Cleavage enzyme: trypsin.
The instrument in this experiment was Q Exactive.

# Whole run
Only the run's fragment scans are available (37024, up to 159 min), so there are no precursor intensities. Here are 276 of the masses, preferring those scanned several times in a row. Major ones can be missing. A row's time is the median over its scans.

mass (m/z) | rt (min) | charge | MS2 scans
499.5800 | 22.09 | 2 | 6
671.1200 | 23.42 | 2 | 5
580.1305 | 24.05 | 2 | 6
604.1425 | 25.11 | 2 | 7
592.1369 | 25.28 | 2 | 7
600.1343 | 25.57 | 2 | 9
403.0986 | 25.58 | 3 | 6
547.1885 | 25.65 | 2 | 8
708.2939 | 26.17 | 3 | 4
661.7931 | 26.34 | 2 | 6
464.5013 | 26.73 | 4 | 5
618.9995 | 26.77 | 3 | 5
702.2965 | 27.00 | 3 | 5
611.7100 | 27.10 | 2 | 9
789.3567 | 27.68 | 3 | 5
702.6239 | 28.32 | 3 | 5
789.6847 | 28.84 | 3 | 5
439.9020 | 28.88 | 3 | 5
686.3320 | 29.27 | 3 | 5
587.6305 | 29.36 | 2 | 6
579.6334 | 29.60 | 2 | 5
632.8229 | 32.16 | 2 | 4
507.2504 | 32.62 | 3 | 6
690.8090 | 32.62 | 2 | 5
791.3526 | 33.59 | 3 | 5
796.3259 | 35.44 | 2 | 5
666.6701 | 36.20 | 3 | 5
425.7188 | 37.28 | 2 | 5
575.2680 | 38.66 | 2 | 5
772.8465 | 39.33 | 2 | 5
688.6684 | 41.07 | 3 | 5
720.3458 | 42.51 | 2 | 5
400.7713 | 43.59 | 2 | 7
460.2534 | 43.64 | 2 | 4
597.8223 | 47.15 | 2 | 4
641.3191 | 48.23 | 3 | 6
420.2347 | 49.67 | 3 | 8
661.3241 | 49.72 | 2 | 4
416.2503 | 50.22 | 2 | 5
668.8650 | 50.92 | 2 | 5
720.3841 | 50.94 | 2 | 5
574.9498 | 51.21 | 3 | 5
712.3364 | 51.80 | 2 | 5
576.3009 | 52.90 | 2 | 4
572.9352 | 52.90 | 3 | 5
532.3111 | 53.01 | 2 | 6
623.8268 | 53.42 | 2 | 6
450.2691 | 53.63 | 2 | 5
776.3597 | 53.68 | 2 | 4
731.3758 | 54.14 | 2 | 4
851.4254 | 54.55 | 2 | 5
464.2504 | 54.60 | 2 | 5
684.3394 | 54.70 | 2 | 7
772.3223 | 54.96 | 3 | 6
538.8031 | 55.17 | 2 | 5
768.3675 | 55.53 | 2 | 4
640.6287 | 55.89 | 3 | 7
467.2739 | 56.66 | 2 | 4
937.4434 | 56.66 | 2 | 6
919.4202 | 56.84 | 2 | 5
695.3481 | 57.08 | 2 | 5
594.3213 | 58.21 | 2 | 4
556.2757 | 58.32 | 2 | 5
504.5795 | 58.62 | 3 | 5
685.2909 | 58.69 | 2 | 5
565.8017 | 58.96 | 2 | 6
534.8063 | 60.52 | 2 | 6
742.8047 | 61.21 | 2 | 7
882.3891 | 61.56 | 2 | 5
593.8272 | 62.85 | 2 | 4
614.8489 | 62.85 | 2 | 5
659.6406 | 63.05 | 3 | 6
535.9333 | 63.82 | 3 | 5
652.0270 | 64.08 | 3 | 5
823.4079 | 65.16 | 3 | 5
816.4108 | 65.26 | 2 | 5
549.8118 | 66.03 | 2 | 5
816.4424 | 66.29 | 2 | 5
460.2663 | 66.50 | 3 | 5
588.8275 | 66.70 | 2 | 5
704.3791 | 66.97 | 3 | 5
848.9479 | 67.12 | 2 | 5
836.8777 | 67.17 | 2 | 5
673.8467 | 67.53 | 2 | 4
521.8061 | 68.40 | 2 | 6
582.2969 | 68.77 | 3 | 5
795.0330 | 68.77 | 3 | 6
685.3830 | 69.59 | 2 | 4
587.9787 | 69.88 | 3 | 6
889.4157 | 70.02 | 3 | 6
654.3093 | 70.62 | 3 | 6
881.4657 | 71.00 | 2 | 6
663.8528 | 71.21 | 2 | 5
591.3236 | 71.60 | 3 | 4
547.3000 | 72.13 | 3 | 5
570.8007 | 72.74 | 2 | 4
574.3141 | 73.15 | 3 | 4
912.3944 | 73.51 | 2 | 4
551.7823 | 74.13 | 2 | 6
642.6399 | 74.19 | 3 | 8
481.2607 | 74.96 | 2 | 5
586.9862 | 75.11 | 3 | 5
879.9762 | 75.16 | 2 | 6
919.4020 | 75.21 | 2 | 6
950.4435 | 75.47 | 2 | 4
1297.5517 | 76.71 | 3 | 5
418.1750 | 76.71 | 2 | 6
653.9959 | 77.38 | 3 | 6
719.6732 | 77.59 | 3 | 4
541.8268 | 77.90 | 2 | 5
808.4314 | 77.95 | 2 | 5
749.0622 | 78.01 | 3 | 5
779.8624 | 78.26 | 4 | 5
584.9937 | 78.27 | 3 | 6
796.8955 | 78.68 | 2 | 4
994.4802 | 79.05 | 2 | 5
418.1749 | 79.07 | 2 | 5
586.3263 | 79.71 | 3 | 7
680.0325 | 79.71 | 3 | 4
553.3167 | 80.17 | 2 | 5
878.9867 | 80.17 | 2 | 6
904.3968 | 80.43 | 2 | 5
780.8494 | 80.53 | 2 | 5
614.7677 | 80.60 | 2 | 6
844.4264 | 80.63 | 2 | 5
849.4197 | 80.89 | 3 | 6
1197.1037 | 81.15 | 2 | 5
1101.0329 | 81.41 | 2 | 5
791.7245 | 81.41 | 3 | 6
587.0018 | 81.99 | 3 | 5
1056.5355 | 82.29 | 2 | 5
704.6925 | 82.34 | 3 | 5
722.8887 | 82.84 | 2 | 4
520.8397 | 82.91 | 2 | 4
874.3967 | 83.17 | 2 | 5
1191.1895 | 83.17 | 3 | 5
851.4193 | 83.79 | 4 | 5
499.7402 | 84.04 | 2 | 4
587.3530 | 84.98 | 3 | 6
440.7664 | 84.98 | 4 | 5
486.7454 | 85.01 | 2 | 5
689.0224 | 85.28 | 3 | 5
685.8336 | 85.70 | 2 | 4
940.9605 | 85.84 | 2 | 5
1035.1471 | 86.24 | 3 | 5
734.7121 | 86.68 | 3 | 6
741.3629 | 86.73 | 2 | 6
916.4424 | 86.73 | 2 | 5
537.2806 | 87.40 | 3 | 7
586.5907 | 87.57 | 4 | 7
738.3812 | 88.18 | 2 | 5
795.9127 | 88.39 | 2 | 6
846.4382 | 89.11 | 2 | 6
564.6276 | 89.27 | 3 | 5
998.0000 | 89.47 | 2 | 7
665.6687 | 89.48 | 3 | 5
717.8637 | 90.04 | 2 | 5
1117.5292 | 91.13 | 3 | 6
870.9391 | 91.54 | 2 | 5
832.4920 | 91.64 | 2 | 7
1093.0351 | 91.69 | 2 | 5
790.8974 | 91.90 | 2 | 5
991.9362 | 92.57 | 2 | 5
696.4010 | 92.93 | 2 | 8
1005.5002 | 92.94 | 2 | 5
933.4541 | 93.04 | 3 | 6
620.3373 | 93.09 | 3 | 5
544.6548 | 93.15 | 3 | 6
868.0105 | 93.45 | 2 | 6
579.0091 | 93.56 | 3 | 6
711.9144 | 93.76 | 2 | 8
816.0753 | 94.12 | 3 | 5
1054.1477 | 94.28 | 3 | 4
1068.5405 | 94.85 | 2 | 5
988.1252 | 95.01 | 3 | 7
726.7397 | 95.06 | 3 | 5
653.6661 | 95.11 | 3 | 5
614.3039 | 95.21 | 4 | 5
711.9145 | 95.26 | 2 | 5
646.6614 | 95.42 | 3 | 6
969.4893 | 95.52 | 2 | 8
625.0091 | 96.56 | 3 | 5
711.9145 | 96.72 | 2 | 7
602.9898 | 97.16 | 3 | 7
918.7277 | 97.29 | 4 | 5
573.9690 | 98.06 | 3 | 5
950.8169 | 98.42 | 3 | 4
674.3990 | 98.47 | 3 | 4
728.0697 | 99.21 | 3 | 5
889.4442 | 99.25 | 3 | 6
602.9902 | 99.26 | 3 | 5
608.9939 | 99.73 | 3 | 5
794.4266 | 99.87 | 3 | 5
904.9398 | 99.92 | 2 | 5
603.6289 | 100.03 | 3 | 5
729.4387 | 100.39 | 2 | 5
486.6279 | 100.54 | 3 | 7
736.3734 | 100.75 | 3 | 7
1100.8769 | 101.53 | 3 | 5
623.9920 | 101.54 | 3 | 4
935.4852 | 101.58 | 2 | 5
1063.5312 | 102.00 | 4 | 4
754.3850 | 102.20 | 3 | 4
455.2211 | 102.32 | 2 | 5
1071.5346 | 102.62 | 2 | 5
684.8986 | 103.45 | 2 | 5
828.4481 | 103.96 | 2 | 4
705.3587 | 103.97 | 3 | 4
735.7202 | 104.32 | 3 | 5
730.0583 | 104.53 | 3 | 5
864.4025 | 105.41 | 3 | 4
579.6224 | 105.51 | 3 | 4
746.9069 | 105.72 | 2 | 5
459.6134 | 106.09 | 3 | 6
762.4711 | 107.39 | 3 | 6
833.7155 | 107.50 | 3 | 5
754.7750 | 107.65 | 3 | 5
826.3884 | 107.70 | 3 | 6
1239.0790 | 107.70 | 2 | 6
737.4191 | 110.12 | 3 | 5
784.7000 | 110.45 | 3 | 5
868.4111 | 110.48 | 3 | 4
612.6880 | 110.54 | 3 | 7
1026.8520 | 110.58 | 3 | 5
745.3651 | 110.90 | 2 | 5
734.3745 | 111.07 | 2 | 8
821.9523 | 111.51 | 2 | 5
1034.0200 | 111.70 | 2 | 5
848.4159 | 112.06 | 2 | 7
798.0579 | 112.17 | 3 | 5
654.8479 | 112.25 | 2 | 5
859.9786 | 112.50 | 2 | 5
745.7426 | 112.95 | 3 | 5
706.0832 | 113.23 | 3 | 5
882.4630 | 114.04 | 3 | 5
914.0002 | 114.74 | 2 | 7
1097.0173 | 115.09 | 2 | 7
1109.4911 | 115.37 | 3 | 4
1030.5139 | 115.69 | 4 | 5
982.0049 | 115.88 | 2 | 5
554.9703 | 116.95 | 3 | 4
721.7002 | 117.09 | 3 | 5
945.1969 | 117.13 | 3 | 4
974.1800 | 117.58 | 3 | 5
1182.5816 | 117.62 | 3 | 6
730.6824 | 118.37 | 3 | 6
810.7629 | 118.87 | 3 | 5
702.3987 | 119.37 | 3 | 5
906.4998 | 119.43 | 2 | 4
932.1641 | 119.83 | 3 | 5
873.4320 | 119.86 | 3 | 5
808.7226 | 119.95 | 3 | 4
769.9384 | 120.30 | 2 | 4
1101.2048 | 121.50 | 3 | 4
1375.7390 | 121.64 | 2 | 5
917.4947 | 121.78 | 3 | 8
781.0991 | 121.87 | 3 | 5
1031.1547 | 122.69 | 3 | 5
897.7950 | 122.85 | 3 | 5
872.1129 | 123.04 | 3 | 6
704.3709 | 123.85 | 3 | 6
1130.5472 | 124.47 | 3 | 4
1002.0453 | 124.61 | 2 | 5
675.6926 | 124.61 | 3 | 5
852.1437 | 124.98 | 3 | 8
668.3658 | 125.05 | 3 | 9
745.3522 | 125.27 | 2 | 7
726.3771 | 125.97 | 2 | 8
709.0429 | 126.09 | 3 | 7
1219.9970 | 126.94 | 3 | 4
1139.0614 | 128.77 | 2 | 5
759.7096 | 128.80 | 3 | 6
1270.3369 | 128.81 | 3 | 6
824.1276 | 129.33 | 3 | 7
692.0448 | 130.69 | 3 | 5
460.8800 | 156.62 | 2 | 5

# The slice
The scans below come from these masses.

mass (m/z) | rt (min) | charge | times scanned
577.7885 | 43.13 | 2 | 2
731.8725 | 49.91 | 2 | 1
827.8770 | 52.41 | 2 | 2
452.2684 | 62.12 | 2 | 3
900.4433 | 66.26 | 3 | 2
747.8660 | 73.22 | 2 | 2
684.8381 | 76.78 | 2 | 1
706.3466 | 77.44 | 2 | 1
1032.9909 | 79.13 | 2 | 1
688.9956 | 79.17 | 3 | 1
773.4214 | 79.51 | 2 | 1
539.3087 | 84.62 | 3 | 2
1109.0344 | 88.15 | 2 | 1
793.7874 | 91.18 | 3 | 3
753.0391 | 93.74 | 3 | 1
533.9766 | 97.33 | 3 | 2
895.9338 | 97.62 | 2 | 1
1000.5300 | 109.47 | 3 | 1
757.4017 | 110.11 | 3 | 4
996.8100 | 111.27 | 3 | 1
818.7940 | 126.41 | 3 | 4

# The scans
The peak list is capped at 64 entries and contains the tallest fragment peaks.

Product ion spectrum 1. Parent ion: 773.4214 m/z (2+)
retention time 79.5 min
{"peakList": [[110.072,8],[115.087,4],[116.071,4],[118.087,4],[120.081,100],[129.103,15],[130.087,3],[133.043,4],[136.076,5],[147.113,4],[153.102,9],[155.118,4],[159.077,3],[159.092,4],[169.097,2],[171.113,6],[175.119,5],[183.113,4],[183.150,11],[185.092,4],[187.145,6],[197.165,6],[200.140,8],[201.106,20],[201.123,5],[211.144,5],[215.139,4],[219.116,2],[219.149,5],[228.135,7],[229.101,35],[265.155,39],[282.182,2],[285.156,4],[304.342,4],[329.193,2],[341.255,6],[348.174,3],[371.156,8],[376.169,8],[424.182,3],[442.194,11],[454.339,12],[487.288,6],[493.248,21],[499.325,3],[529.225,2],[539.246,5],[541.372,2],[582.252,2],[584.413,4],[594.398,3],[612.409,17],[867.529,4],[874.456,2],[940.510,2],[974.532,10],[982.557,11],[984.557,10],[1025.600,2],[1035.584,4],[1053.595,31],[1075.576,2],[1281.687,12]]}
Hits:
  KVIISAPSADAPMFV (0.99)
Ions assigned: 118.09: y1 | 120.08: imm. F | 159.08: internal SA | 169.10: internal AP | 183.11: internal IS-H2O | 185.09: internal PS | 201.11: internal PM-CO | 201.12: internal IS | 211.14: b2-NH3 | 229.10: internal PM | 265.16: y2 | 341.26: b3 | 371.16: internal PSAD | 376.17: internal PMF | 442.19: internal PSADA | 454.34: b4 | 493.25: y4 | 539.25: internal PSADAP | 541.37: b5 | 584.41: a6 | 594.40: b6-H2O | 612.41: b6 | 867.53: b9 | 982.56: b10 | 1025.60: a11 | 1035.58: b11-H2O | 1053.60: b11 | 1281.69: b13

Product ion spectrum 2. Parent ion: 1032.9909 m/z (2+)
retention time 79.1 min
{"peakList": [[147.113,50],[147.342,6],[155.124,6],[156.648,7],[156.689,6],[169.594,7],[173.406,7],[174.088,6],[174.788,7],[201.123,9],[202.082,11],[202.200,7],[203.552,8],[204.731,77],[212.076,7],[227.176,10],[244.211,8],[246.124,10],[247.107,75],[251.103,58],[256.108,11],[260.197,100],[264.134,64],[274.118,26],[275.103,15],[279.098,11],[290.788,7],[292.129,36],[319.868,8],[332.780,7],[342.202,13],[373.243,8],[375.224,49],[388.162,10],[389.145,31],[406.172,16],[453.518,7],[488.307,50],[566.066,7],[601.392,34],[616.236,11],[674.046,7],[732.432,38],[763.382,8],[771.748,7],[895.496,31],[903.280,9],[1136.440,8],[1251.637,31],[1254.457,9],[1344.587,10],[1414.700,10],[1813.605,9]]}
Hits:
  QYNSGTYNNQYMLLDLK (0.99)
Ions assigned: 147.11: y1 | 174.09: internal NS-CO | 202.08: internal NS | 227.18: internal LL | 260.20: y2 | 264.13: a2 | 274.12: b2-H2O | 275.10: b2-NH3 | 292.13: b2 | 342.20: internal LLD | 375.22: y3 | 388.16: b3-H2O | 389.15: b3-NH3 | 406.17: b3 | 488.31: y4 | 601.39: y5 | 732.43: y6 | 895.50: y7 | 1251.64: y10 | 1414.70: y11

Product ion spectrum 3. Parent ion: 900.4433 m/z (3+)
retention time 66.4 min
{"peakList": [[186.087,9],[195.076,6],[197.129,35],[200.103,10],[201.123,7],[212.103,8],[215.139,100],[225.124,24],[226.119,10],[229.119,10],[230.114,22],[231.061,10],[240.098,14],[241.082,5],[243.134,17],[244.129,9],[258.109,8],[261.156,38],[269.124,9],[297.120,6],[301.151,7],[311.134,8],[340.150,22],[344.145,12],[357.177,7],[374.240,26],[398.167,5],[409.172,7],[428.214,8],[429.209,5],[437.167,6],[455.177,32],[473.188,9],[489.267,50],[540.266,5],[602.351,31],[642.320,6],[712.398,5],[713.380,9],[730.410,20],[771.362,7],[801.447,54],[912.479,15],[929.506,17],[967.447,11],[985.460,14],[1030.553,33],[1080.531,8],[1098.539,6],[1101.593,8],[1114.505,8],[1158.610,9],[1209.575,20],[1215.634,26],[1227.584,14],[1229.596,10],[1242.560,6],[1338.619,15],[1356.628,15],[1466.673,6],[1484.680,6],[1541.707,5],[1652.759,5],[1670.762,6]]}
Hits:
  ELDDLNERLEEQGGATQAQIDLNK (0.99)
Ions assigned: 186.09: internal QG | 200.10: internal QA | 201.12: internal LD-CO | 212.10: internal TQ-H2O | 215.14: a2 | 225.12: b2-H2O | 229.12: internal LD | 230.11: internal TQ | 231.06: internal DD | 240.10: internal EQ-H2O | 243.13: b2 | 244.13: y2-NH3 | 258.11: internal EQ | 261.16: y2 | 301.15: internal ATQ | 340.15: b3-H2O | 344.15: internal LDD | 357.18: internal LNE | 374.24: y3 | 428.21: internal AQID | 429.21: internal TQAQ | 455.18: b4-H2O | 473.19: b4 | 489.27: y4 | 602.35: y5 | 712.40: y6-H2O | 713.38: y6-NH3 | 730.41: y6 | 771.36: b13++ | 801.45: y7 | 912.48: y8-NH3 | 929.51: y8 | 967.45: b8-H2O | 985.46: b8 | 1030.55: y9 | 1080.53: b9-H2O | 1098.54: b9 | 1101.59: y10 | 1158.61: y11 | 1209.58: b10-H2O | 1215.63: y12 | 1227.58: b10 | 1338.62: b11-H2O | 1356.63: b11 | 1466.67: b12-H2O | 1484.68: b12 | 1541.71: b13

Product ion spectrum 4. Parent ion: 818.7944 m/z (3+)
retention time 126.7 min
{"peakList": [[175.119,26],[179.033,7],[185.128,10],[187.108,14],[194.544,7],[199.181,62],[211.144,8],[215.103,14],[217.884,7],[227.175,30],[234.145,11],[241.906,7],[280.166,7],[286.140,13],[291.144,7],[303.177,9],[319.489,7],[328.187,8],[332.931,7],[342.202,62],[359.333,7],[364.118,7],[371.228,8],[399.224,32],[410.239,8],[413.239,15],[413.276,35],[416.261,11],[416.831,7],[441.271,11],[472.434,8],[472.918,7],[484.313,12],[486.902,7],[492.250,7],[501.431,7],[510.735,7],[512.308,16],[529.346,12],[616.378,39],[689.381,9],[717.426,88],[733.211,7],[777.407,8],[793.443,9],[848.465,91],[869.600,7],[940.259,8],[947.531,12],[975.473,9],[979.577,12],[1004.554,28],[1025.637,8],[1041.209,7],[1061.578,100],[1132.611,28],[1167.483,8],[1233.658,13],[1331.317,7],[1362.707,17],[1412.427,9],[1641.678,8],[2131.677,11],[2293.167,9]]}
Hits:
  LLDVAPLSLGIETAGGVMTSLIQR (0.99)
Ions assigned: 175.12: y1 | 187.11: internal DV-CO | 199.18: a2 | 211.14: internal PL | 215.10: internal DV | 227.18: b2 | 286.14: internal DVA | 303.18: y2 | 328.19: internal LDV | 342.20: b3 | 371.23: internal LSLG | 399.22: internal LDVA | 413.24: internal LGIE | 413.28: a4 | 416.26: y3 | 441.27: b4 | 484.31: a5 | 512.31: b5 | 529.35: y4 | 616.38: y5 | 717.43: y6 | 848.47: y7 | 947.53: y8 | 979.58: b10 | 1004.55: y9 | 1061.58: y10 | 1132.61: y11 | 1233.66: y12 | 1362.71: y13

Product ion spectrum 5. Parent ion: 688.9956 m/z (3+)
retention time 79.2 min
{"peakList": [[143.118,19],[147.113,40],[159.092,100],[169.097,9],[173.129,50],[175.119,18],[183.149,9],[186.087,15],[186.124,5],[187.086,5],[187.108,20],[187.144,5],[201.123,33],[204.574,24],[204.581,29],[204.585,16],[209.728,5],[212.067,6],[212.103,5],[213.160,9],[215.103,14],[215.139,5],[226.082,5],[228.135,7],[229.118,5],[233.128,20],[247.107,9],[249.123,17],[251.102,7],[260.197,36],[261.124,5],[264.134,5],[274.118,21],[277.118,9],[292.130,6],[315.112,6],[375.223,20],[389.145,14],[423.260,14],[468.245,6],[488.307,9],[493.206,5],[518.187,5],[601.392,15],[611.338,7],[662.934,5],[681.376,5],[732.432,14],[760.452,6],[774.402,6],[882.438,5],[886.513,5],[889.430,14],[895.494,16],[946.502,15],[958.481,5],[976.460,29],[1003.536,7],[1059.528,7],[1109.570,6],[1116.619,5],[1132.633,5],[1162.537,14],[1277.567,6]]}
The same neutral mass as scan 2, at another charge and at about the same time. Recurring here: that scan's b2, y1, y2, y3, y4, y5, y6 and y7.
Hits:
  QYNSGTYNNQYMLLDLK (0.99)
Ions assigned: 147.11: y1 | 260.20: y2 | 264.13: a2 | 274.12: b2-H2O | 292.13: b2 | 375.22: y3 | 389.15: b3-NH3 | 488.31: y4 | 493.21: b4 | 601.39: y5 | 732.43: y6 | 895.49: y7

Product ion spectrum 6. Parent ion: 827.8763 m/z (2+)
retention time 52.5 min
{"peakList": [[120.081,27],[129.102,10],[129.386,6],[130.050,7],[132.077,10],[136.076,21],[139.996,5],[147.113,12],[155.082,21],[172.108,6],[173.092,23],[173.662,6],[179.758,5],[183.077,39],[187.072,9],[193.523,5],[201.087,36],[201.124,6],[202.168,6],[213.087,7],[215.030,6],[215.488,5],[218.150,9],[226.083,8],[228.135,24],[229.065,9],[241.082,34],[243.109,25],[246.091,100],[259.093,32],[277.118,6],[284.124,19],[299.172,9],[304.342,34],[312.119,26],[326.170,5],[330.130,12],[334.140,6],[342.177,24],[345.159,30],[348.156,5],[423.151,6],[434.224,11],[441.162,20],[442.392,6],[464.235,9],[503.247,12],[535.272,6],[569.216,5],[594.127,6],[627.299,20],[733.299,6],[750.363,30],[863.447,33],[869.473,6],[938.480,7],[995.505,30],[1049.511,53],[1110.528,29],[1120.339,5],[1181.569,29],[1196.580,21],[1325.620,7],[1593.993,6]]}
Hits:
  EAEEFGELSQTSEAK (0.99)
Ions assigned: 120.08: imm. F | 129.10: y1-H2O | 147.11: y1 | 173.09: a2 | 183.08: b2-H2O | 201.09: b2 | 201.12: y2-NH3 | 218.15: y2 | 312.12: b3-H2O | 330.13: b3 | 334.14: internal EFG | 434.22: y4 | 441.16: b4-H2O | 535.27: y5 | 750.36: y7 | 863.45: y8 | 1049.51: y10 | 1196.58: y11 | 1325.62: y12

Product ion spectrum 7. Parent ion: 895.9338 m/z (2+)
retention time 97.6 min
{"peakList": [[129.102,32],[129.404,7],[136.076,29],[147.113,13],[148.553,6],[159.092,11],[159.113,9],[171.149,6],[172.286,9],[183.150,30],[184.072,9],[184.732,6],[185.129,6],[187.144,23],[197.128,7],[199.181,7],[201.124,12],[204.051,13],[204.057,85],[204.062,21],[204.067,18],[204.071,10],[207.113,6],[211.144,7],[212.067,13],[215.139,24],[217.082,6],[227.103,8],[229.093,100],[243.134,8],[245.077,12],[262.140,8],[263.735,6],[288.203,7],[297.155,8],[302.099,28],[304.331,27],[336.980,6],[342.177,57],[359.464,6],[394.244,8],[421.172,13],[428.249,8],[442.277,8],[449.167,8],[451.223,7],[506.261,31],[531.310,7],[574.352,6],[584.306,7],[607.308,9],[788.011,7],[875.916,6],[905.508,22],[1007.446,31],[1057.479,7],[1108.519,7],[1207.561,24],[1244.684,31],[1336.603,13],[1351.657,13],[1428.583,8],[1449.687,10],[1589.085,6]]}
Hits:
  NNILETVLNC[+57.0215]ATDADK (0.90)
Ions assigned: 129.10: y1-H2O | 147.11: y1 | 212.07: b2-NH3 | 229.09: b2 | 262.14: y2 | 302.10: internal DAD | 342.18: b3 | 428.25: internal TVLN | 584.31: b5 | 1007.45: y9 | 1207.56: y11 | 1336.60: y12 | 1449.69: y13

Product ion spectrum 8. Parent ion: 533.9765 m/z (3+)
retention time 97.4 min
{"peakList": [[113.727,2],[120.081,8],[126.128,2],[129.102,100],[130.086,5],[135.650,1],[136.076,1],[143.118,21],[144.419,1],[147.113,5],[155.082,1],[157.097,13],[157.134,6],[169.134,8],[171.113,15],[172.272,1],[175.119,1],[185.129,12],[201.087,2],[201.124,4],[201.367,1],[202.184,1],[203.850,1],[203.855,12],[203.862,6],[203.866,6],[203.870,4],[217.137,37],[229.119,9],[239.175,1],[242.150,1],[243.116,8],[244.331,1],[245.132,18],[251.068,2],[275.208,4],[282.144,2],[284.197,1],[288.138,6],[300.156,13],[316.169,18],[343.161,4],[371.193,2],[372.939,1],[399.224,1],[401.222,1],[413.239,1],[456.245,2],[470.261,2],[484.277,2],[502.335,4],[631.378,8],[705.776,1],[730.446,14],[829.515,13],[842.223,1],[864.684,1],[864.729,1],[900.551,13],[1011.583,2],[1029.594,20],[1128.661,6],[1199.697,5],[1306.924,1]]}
Hits:
  GVMLAVEAVVENLKK (0.99)
Ions assigned: 129.10: a2 | 130.09: y1-NH3 | 143.12: internal AV-CO | 147.11: y1 | 157.10: b2 | 157.13: internal LA-CO | 171.11: internal AV | 185.13: internal LA | 201.09: internal EA | 201.12: internal VE-CO | 217.14: internal ML-CO | 229.12: internal VE | 245.13: internal ML | 275.21: y2 | 282.14: internal AVE-H2O | 284.20: internal LAV | 288.14: b3 | 300.16: internal AVE | 316.17: internal MLA | 343.16: internal VEN | 371.19: internal AVEA | 399.22: internal VEAV | 401.22: b4 | 413.24: internal LAVE | 456.25: internal VENL | 502.34: y4 | 631.38: y5 | 730.45: y6 | 829.52: y7 | 900.55: y8 | 1011.58: y9-H2O | 1029.59: y9 | 1128.66: y10 | 1199.70: y11

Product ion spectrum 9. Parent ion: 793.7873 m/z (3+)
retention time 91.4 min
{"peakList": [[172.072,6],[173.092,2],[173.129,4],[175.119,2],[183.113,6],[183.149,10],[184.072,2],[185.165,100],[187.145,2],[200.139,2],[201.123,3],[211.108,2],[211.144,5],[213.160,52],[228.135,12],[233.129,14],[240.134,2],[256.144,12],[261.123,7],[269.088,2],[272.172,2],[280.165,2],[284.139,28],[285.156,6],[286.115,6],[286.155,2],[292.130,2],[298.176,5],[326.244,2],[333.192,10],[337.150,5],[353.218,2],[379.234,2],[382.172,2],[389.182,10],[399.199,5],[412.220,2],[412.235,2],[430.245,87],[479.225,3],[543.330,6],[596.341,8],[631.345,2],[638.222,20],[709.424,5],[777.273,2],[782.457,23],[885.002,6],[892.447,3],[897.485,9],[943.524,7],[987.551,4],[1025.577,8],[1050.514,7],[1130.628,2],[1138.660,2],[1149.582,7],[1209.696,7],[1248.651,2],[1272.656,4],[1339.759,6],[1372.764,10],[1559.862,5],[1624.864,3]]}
Hits:
  LVINGNPISVYALKDPAAIPWK (0.99)
Ions assigned: 172.07: internal NG | 173.13: internal IS-CO | 183.11: internal IS-H2O | 183.15: internal PI-CO | 185.17: a2 | 200.14: internal IN-CO | 201.12: internal IS | 211.14: internal PI | 213.16: b2 | 228.14: internal IN | 240.13: internal PAA | 256.14: internal PW-CO | 272.17: y4++ | 280.17: internal PIS-H2O | 284.14: internal PW | 285.16: internal ING | 286.12: internal NGN | 298.18: internal PIS | 326.24: b3 | 333.19: y2 | 353.22: internal PAAI | 399.20: internal INGN | 412.22: internal NPIS | 412.24: y3-H2O | 430.25: y3 | 543.33: y4 | 631.35: internal PISVYA | 782.46: y7 | 885.00: y16++ | 897.49: y8 | 1025.58: y9 | 1138.66: y10 | 1209.70: y11 | 1372.76: y12

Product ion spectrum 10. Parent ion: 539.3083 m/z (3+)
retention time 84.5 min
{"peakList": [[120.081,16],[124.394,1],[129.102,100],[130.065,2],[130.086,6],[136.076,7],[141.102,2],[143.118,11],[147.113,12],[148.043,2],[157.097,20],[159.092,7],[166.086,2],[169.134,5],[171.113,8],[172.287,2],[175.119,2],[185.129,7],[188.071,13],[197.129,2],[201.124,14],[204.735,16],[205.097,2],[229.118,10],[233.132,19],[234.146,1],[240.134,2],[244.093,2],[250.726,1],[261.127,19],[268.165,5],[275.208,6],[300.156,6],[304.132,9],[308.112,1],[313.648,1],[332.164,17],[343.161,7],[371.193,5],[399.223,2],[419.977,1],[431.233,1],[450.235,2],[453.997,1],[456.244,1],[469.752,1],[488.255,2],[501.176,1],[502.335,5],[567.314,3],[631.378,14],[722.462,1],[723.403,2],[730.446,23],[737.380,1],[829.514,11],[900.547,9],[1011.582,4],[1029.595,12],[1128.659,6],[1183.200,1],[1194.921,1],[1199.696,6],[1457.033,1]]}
Relative to scan 8, this peptide measures about 16.00 Da heavier. Recurring here: that scan's y4, y5, y6, y7, y8, y9, y10 and y11. Shifted by that mass: that scan's b3 to 304.13.
Hits:
  GVM[+15.9949]LAVEAVVENLKK (0.99)
Ions assigned: 129.10: a2 | 130.09: y1-NH3 | 143.12: internal AV-CO | 147.11: y1 | 157.10: b2 | 171.11: internal AV | 185.13: internal LA | 201.12: internal VE-CO | 229.12: internal VE | 233.13: internal M[+15.9949]L-CO | 240.13: b3-CH4SO | 244.09: internal EN | 261.13: internal M[+15.9949]L | 275.21: y2 | 300.16: internal AVE | 304.13: b3 | 332.16: internal M[+15.9949]LA | 343.16: internal VEN | 371.19: internal AVEA | 399.22: internal VEAV | 431.23: internal VM[+15.9949]LA | 456.24: internal VENL | 488.26: b5 | 502.34: y4 | 631.38: y5 | 723.40: b8-CH4SO | 730.45: y6 | 829.51: y7 | 900.55: y8 | 1011.58: y9-H2O | 1029.60: y9 | 1128.66: y10 | 1199.70: y11

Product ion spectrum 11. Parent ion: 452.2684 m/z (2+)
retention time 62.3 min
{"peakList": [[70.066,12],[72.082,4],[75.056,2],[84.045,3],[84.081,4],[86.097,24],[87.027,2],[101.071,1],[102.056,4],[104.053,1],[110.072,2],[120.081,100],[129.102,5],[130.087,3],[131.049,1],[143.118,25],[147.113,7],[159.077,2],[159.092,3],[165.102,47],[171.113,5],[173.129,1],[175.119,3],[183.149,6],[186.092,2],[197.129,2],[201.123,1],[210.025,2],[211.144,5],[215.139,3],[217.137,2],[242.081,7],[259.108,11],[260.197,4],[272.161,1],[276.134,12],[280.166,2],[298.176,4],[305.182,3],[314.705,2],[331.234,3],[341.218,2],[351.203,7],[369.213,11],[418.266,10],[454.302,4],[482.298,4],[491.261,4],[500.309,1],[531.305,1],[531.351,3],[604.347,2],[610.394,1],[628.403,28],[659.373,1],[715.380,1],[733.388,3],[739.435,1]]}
Hits:
  QFPISALK (0.98)
Ions assigned: 70.07: imm. P | 84.05: imm. Q-NH3 | 84.08: imm. K-NH3 | 86.10: imm. L/I | 101.07: a1 | 120.08: imm. F | 129.10: y1-H2O | 130.09: y1-NH3 | 147.11: y1 | 159.08: internal SA | 183.15: internal PI-CO | 201.12: y4-NH3++ | 211.14: internal PI | 259.11: b2-NH3 | 260.20: y2 | 272.16: internal ISA | 276.13: b2 | 280.17: internal PIS-H2O | 298.18: internal PIS | 314.71: y6++ | 331.23: y3 | 369.21: internal PISA | 418.27: y4 | 482.30: internal PISAL | 531.35: y5 | 610.39: y6-H2O | 628.40: y6

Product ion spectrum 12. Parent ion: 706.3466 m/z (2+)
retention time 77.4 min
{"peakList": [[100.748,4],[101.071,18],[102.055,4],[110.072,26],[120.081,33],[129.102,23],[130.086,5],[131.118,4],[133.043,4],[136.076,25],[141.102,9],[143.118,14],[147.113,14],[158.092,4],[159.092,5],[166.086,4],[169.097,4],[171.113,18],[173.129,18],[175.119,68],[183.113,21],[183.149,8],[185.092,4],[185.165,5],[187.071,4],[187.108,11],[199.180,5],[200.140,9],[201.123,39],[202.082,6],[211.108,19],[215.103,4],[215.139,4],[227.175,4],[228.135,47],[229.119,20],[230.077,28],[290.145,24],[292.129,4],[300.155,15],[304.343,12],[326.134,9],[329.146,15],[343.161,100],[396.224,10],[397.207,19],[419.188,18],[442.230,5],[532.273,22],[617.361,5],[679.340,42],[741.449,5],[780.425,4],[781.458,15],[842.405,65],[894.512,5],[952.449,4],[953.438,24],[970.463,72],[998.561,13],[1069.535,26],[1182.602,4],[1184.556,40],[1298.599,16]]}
Hits:
  INDVQYFLEDR (0.99)
Ions assigned: 101.07: imm. Q | 102.06: imm. E | 120.08: imm. F | 136.08: imm. Y | 158.09: y1-NH3 | 175.12: y1 | 187.11: internal DV-CO | 200.14: a2 | 202.08: internal ND-CO | 211.11: b2-NH3 | 215.10: internal DV | 228.14: b2 | 230.08: internal ND | 290.15: y2 | 292.13: internal QY | 326.13: b3-NH3 | 329.15: internal NDV | 343.16: b3 | 419.19: y3 | 442.23: b4 | 532.27: y4 | 679.34: y5 | 842.41: y6 | 952.45: y7-H2O | 953.44: y7-NH3 | 970.46: y7 | 1069.54: y8 | 1184.56: y9 | 1298.60: y10

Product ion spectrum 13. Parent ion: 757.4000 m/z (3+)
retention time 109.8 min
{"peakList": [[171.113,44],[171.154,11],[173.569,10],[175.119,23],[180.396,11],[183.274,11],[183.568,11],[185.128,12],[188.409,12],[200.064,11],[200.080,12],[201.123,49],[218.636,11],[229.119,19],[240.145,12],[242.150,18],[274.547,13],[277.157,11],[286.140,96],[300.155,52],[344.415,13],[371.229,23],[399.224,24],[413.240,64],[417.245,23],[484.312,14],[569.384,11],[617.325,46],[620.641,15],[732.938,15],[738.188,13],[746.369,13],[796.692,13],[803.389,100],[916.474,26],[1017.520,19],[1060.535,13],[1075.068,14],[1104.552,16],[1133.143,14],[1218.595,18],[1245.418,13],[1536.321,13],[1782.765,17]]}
Hits: unknown

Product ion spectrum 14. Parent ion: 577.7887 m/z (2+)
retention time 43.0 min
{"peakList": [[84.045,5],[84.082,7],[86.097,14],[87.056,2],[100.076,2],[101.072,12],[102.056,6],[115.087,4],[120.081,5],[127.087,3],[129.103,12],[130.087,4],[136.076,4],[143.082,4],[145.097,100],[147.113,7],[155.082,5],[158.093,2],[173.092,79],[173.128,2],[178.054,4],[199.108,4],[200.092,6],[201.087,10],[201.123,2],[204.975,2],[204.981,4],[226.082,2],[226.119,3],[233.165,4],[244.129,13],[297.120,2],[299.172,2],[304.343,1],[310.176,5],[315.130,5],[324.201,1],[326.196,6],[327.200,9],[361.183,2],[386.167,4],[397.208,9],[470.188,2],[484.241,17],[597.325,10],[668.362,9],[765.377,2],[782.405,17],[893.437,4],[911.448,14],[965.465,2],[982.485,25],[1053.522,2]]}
Hits:
  TAAENALSSYK (0.99)
Ions assigned: 84.05: imm. E-H2O | 84.08: imm. K-NH3 | 86.10: imm. L/I | 87.06: imm. N | 102.06: imm. E | 115.09: internal AA-CO | 129.10: y1-H2O | 130.09: y1-NH3 | 136.08: imm. Y | 143.08: internal AA | 145.10: a2 | 147.11: y1 | 155.08: b2-H2O | 173.09: b2 | 173.13: internal LS-CO | 201.09: internal AE | 201.12: internal LS | 226.12: b3-H2O | 244.13: b3 | 297.12: internal AEN-H2O | 299.17: internal NAL | 310.18: y2 | 315.13: internal AEN | 386.17: internal AAEN | 397.21: y3 | 470.19: b5-NH3 | 484.24: y4 | 597.33: y5 | 668.36: y6 | 765.38: y7-NH3 | 782.41: y7 | 893.44: y8-H2O | 911.45: y8 | 965.47: y9-NH3 | 982.49: y9 | 1053.52: y10

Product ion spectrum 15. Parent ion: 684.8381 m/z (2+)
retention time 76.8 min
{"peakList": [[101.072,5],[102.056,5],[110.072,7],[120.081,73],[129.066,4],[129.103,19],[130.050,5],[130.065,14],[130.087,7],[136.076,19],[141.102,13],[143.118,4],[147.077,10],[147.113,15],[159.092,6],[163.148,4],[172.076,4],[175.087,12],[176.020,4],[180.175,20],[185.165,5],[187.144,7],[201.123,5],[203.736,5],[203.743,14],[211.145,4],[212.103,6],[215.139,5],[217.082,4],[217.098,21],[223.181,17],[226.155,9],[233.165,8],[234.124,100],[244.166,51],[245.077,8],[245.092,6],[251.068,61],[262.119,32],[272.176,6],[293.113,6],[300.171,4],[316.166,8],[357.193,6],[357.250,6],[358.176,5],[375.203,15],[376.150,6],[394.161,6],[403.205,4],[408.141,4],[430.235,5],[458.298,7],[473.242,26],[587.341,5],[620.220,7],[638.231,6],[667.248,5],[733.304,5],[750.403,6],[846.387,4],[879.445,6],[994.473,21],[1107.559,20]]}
Hits:
  NFLDEYETLPK (0.99)
Ions assigned: 102.06: imm. E | 120.08: imm. F | 129.10: y1-H2O | 130.09: y1-NH3 | 136.08: imm. Y | 147.11: y1 | 187.14: internal TL-CO | 211.15: internal LP | 215.14: internal TL | 217.08: internal DE-CO | 226.16: y2-H2O | 234.12: a2 | 244.17: y2 | 245.08: internal DE | 245.09: b2-NH3 | 262.12: b2 | 293.11: internal EY | 357.19: b3-H2O | 357.25: y3 | 358.18: b3-NH3 | 375.20: b3 | 376.15: internal YET-H2O | 394.16: internal YET | 408.14: internal DEY | 458.30: y4 | 587.34: y5 | 750.40: y6 | 879.45: y7 | 994.47: y8 | 1107.56: y9

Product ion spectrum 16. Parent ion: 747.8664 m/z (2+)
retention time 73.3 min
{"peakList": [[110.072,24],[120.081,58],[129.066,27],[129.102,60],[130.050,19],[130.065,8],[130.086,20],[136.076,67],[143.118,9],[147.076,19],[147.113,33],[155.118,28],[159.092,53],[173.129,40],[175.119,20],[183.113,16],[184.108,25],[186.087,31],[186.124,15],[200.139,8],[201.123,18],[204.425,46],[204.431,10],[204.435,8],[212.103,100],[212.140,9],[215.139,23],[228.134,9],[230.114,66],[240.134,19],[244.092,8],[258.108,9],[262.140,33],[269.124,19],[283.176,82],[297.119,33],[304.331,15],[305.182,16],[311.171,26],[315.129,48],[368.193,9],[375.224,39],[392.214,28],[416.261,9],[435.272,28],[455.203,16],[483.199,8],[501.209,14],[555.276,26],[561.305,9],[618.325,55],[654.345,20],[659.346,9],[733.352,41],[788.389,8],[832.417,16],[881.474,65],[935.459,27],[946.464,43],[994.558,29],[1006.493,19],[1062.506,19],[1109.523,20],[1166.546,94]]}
Hits:
  AGTVGYNVDGWLDK (0.99)
Ions assigned: 129.07: b2 | 129.10: y1-H2O | 130.09: y1-NH3 | 136.08: imm. Y | 147.11: y1 | 159.09: imm. W | 173.13: internal TV-CO | 183.11: internal TV-H2O | 201.12: internal TV | 212.10: b3-H2O | 230.11: b3 | 262.14: y2 | 311.17: b4-H2O | 368.19: b5-H2O | 375.22: y3 | 561.31: y4 | 618.33: y5 | 733.35: y6 | 832.42: y7 | 946.46: y8 | 1109.52: y9 | 1166.55: y10

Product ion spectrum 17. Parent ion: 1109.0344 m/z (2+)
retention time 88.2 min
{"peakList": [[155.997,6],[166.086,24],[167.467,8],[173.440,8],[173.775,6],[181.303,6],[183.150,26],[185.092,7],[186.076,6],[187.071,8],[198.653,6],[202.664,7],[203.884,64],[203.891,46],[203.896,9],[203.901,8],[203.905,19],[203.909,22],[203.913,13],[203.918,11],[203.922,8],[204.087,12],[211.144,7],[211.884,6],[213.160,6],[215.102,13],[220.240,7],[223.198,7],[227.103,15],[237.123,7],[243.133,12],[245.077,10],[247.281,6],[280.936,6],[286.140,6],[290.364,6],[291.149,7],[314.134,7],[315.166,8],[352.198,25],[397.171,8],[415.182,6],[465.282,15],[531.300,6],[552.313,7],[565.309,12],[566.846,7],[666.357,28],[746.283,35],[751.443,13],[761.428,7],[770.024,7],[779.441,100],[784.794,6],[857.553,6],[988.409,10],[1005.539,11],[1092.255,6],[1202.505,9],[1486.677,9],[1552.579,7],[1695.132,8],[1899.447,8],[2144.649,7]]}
Hits:
  TLHLSNIPESTSEDELVDAF (0.90)
Ions assigned: 166.09: y1 | 237.12: y2 | 286.14: internal VDA | 314.13: internal PES | 315.17: internal LSN | 352.20: b3 | 415.18: internal PEST | 465.28: b4 | 552.31: b5 | 666.36: b6 | 751.44: a7 | 761.43: b7-H2O | 779.44: b7 | 1005.54: b9

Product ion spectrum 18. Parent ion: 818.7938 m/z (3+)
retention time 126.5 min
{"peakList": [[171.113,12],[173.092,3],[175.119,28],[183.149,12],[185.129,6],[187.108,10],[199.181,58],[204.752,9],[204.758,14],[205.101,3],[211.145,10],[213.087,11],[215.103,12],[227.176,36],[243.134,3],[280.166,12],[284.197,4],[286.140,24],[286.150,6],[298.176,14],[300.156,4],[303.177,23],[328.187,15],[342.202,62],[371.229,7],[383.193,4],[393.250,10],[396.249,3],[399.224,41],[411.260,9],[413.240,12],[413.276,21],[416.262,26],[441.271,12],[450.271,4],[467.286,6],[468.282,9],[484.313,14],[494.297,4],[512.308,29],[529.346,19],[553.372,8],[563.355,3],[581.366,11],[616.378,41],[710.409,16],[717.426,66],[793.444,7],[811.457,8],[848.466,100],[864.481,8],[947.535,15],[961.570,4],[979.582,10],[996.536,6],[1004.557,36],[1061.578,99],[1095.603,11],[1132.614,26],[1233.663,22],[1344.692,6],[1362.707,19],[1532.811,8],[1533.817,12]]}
Same precursor as scan 4 and at about the same time. The peaks in common include scan 4's y6, y7, y8, y9, y10, y11, y12 and y13.
Hits:
  LLDVAPLSLGIETAGGVMTSLIQR (0.99)
Ions assigned: 171.11: internal VA | 173.09: internal TA | 175.12: y1 | 183.15: internal PL-CO | 187.11: internal DV-CO | 199.18: a2 | 211.15: internal PL | 215.10: internal DV | 227.18: b2 | 243.13: internal IE | 280.17: internal PLS-H2O | 284.20: internal LGI | 286.14: internal DVA | 286.15: y2-NH3 | 298.18: internal PLS | 300.16: internal GIE | 303.18: y2 | 328.19: internal LDV | 342.20: b3 | 371.23: internal LSLG | 383.19: internal DVAP | 399.22: internal LDVA | 411.26: internal PLSL | 413.24: internal LGIE | 413.28: a4 | 416.26: y3 | 441.27: b4 | 468.28: internal PLSLG | 484.31: a5 | 494.30: b5-H2O | 512.31: b5 | 529.35: y4 | 581.37: internal PLSLGI | 616.38: y5 | 717.43: y6 | 848.47: y7 | 947.54: y8 | 961.57: b10-H2O | 979.58: b10 | 1004.56: y9 | 1061.58: y10 | 1132.61: y11 | 1233.66: y12 | 1344.69: y13-H2O | 1362.71: y13 | 1532.81: y15 | 1533.82: y15 13C

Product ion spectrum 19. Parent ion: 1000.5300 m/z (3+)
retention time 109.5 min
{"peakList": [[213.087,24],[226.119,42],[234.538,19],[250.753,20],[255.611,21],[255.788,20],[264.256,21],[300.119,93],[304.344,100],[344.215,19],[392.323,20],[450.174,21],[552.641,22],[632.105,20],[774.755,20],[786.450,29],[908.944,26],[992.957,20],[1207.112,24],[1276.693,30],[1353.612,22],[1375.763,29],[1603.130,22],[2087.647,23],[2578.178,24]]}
Hits: no confident match

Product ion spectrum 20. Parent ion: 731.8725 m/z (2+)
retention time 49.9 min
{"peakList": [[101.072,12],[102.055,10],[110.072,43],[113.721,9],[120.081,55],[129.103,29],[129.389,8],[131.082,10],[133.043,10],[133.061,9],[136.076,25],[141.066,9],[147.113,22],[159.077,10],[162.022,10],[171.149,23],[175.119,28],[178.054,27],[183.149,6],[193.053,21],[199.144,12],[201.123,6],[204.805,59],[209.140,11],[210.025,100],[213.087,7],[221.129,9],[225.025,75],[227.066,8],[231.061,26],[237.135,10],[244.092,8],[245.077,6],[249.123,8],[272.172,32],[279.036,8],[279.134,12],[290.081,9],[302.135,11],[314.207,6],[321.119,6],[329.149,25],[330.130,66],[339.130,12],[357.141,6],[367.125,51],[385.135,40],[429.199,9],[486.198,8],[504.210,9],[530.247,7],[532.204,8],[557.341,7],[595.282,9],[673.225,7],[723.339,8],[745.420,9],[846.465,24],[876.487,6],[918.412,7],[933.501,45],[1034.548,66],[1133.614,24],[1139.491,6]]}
Hits:
  DDVVTSTSTATIPR (0.99)
Ions assigned: 175.12: y1 | 231.06: b2 | 272.17: y2 | 302.14: a3 | 330.13: b3 | 429.20: b4 | 530.25: b5 | 557.34: y5 | 745.42: y7 | 846.47: y8 | 933.50: y9 | 1034.55: y10 | 1133.61: y11

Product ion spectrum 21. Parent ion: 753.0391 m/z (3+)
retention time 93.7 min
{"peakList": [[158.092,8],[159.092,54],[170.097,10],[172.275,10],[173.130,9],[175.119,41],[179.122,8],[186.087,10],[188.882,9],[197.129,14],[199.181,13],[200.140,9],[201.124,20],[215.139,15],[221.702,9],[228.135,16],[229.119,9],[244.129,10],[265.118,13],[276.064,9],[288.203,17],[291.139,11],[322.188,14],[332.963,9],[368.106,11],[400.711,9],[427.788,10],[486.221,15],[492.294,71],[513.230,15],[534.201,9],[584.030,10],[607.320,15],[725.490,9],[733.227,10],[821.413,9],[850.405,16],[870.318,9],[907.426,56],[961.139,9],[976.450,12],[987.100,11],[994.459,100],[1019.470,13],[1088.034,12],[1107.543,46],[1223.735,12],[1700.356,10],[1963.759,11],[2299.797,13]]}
Hits:
  AATSEALTYEIISGNEDGLFR (0.90)
Ions assigned: 158.09: y1-NH3 | 173.13: internal IS-CO | 175.12: y1 | 197.13: internal LT-H2O | 201.12: internal IS | 215.14: internal LT | 244.13: b3 | 265.12: internal TY | 322.19: y2 | 492.29: y4 | 513.23: b6-H2O | 607.32: y5 | 850.41: y7 | 907.43: y8 | 976.45: y9-H2O | 994.46: y9 | 1019.47: b10-H2O | 1107.54: y10

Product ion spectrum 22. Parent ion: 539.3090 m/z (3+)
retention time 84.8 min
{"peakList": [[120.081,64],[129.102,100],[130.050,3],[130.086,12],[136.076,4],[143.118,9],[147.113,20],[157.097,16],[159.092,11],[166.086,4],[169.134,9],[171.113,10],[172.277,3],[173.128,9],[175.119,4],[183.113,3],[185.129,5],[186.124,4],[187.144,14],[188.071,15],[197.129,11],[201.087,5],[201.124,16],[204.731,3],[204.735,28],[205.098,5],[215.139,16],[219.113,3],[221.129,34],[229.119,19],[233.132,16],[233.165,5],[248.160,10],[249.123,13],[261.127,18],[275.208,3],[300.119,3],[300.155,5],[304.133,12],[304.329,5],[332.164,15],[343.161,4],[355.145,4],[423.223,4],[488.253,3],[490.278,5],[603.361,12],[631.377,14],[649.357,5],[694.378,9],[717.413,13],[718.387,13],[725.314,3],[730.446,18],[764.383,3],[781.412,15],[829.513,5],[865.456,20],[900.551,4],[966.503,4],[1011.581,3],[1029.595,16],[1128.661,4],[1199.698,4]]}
The same precursor as scan 10 and at about the same time. Shared peaks include that scan's y2, y5, y6, y7, y8, y9, y10 and y11.
Hits:
  GVM[+15.9949]LAVEAVVENLKK (0.99)
Ions assigned: 129.10: a2 | 130.09: y1-NH3 | 147.11: y1 | 157.10: b2 | 275.21: y2 | 300.16: internal AVE | 304.13: b3 | 332.16: internal M[+15.9949]LA | 343.16: internal VEN | 488.25: b5 | 631.38: y5 | 730.45: y6 | 829.51: y7 | 900.55: y8 | 1011.58: y9-H2O | 1029.60: y9 | 1128.66: y10 | 1199.70: y11

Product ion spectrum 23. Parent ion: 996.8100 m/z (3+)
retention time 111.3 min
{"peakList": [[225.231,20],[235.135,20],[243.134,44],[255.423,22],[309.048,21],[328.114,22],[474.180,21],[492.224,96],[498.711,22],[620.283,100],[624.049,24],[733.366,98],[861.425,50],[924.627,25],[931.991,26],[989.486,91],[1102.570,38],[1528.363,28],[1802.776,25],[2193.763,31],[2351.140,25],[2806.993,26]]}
Hits:
  LETSSFNSGLNFELSEELQQLQDMAR with an M+2 precursor (0.85)
Ions assigned: 243.13: b2 | 492.22: y4 | 620.28: y5 | 733.37: y6 | 861.43: y7 | 989.49: y8 | 1102.57: y9

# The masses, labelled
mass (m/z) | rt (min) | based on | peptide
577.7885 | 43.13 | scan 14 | TAAENALSSYK
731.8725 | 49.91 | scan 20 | DDVVTSTSTATIPR
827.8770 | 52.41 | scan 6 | EAEEFGELSQTSEAK
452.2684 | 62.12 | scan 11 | QFPISALK
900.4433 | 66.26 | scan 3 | ELDDLNERLEEQGGATQAQIDLNK
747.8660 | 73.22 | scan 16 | AGTVGYNVDGWLDK
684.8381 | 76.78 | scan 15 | NFLDEYETLPK
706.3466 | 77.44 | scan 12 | INDVQYFLEDR
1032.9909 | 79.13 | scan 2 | QYNSGTYNNQYMLLDLK
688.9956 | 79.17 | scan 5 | QYNSGTYNNQYMLLDLK
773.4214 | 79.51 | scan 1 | KVIISAPSADAPMFV
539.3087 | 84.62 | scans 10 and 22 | GVM[+15.9949]LAVEAVVENLKK
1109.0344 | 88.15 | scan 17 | TLHLSNIPESTSEDELVDAF
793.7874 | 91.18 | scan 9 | LVINGNPISVYALKDPAAIPWK
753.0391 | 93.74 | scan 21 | AATSEALTYEIISGNEDGLFR
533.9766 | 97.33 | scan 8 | GVMLAVEAVVENLKK
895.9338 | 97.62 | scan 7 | NNILETVLNC[+57.0215]ATDADK
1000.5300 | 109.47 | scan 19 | unknown
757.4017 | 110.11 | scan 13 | unknown
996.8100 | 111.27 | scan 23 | LETSSFNSGLNFELSEELQQLQDMAR with an M+2 precursor
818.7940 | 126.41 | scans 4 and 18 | LLDVAPLSLGIETAGGVMTSLIQR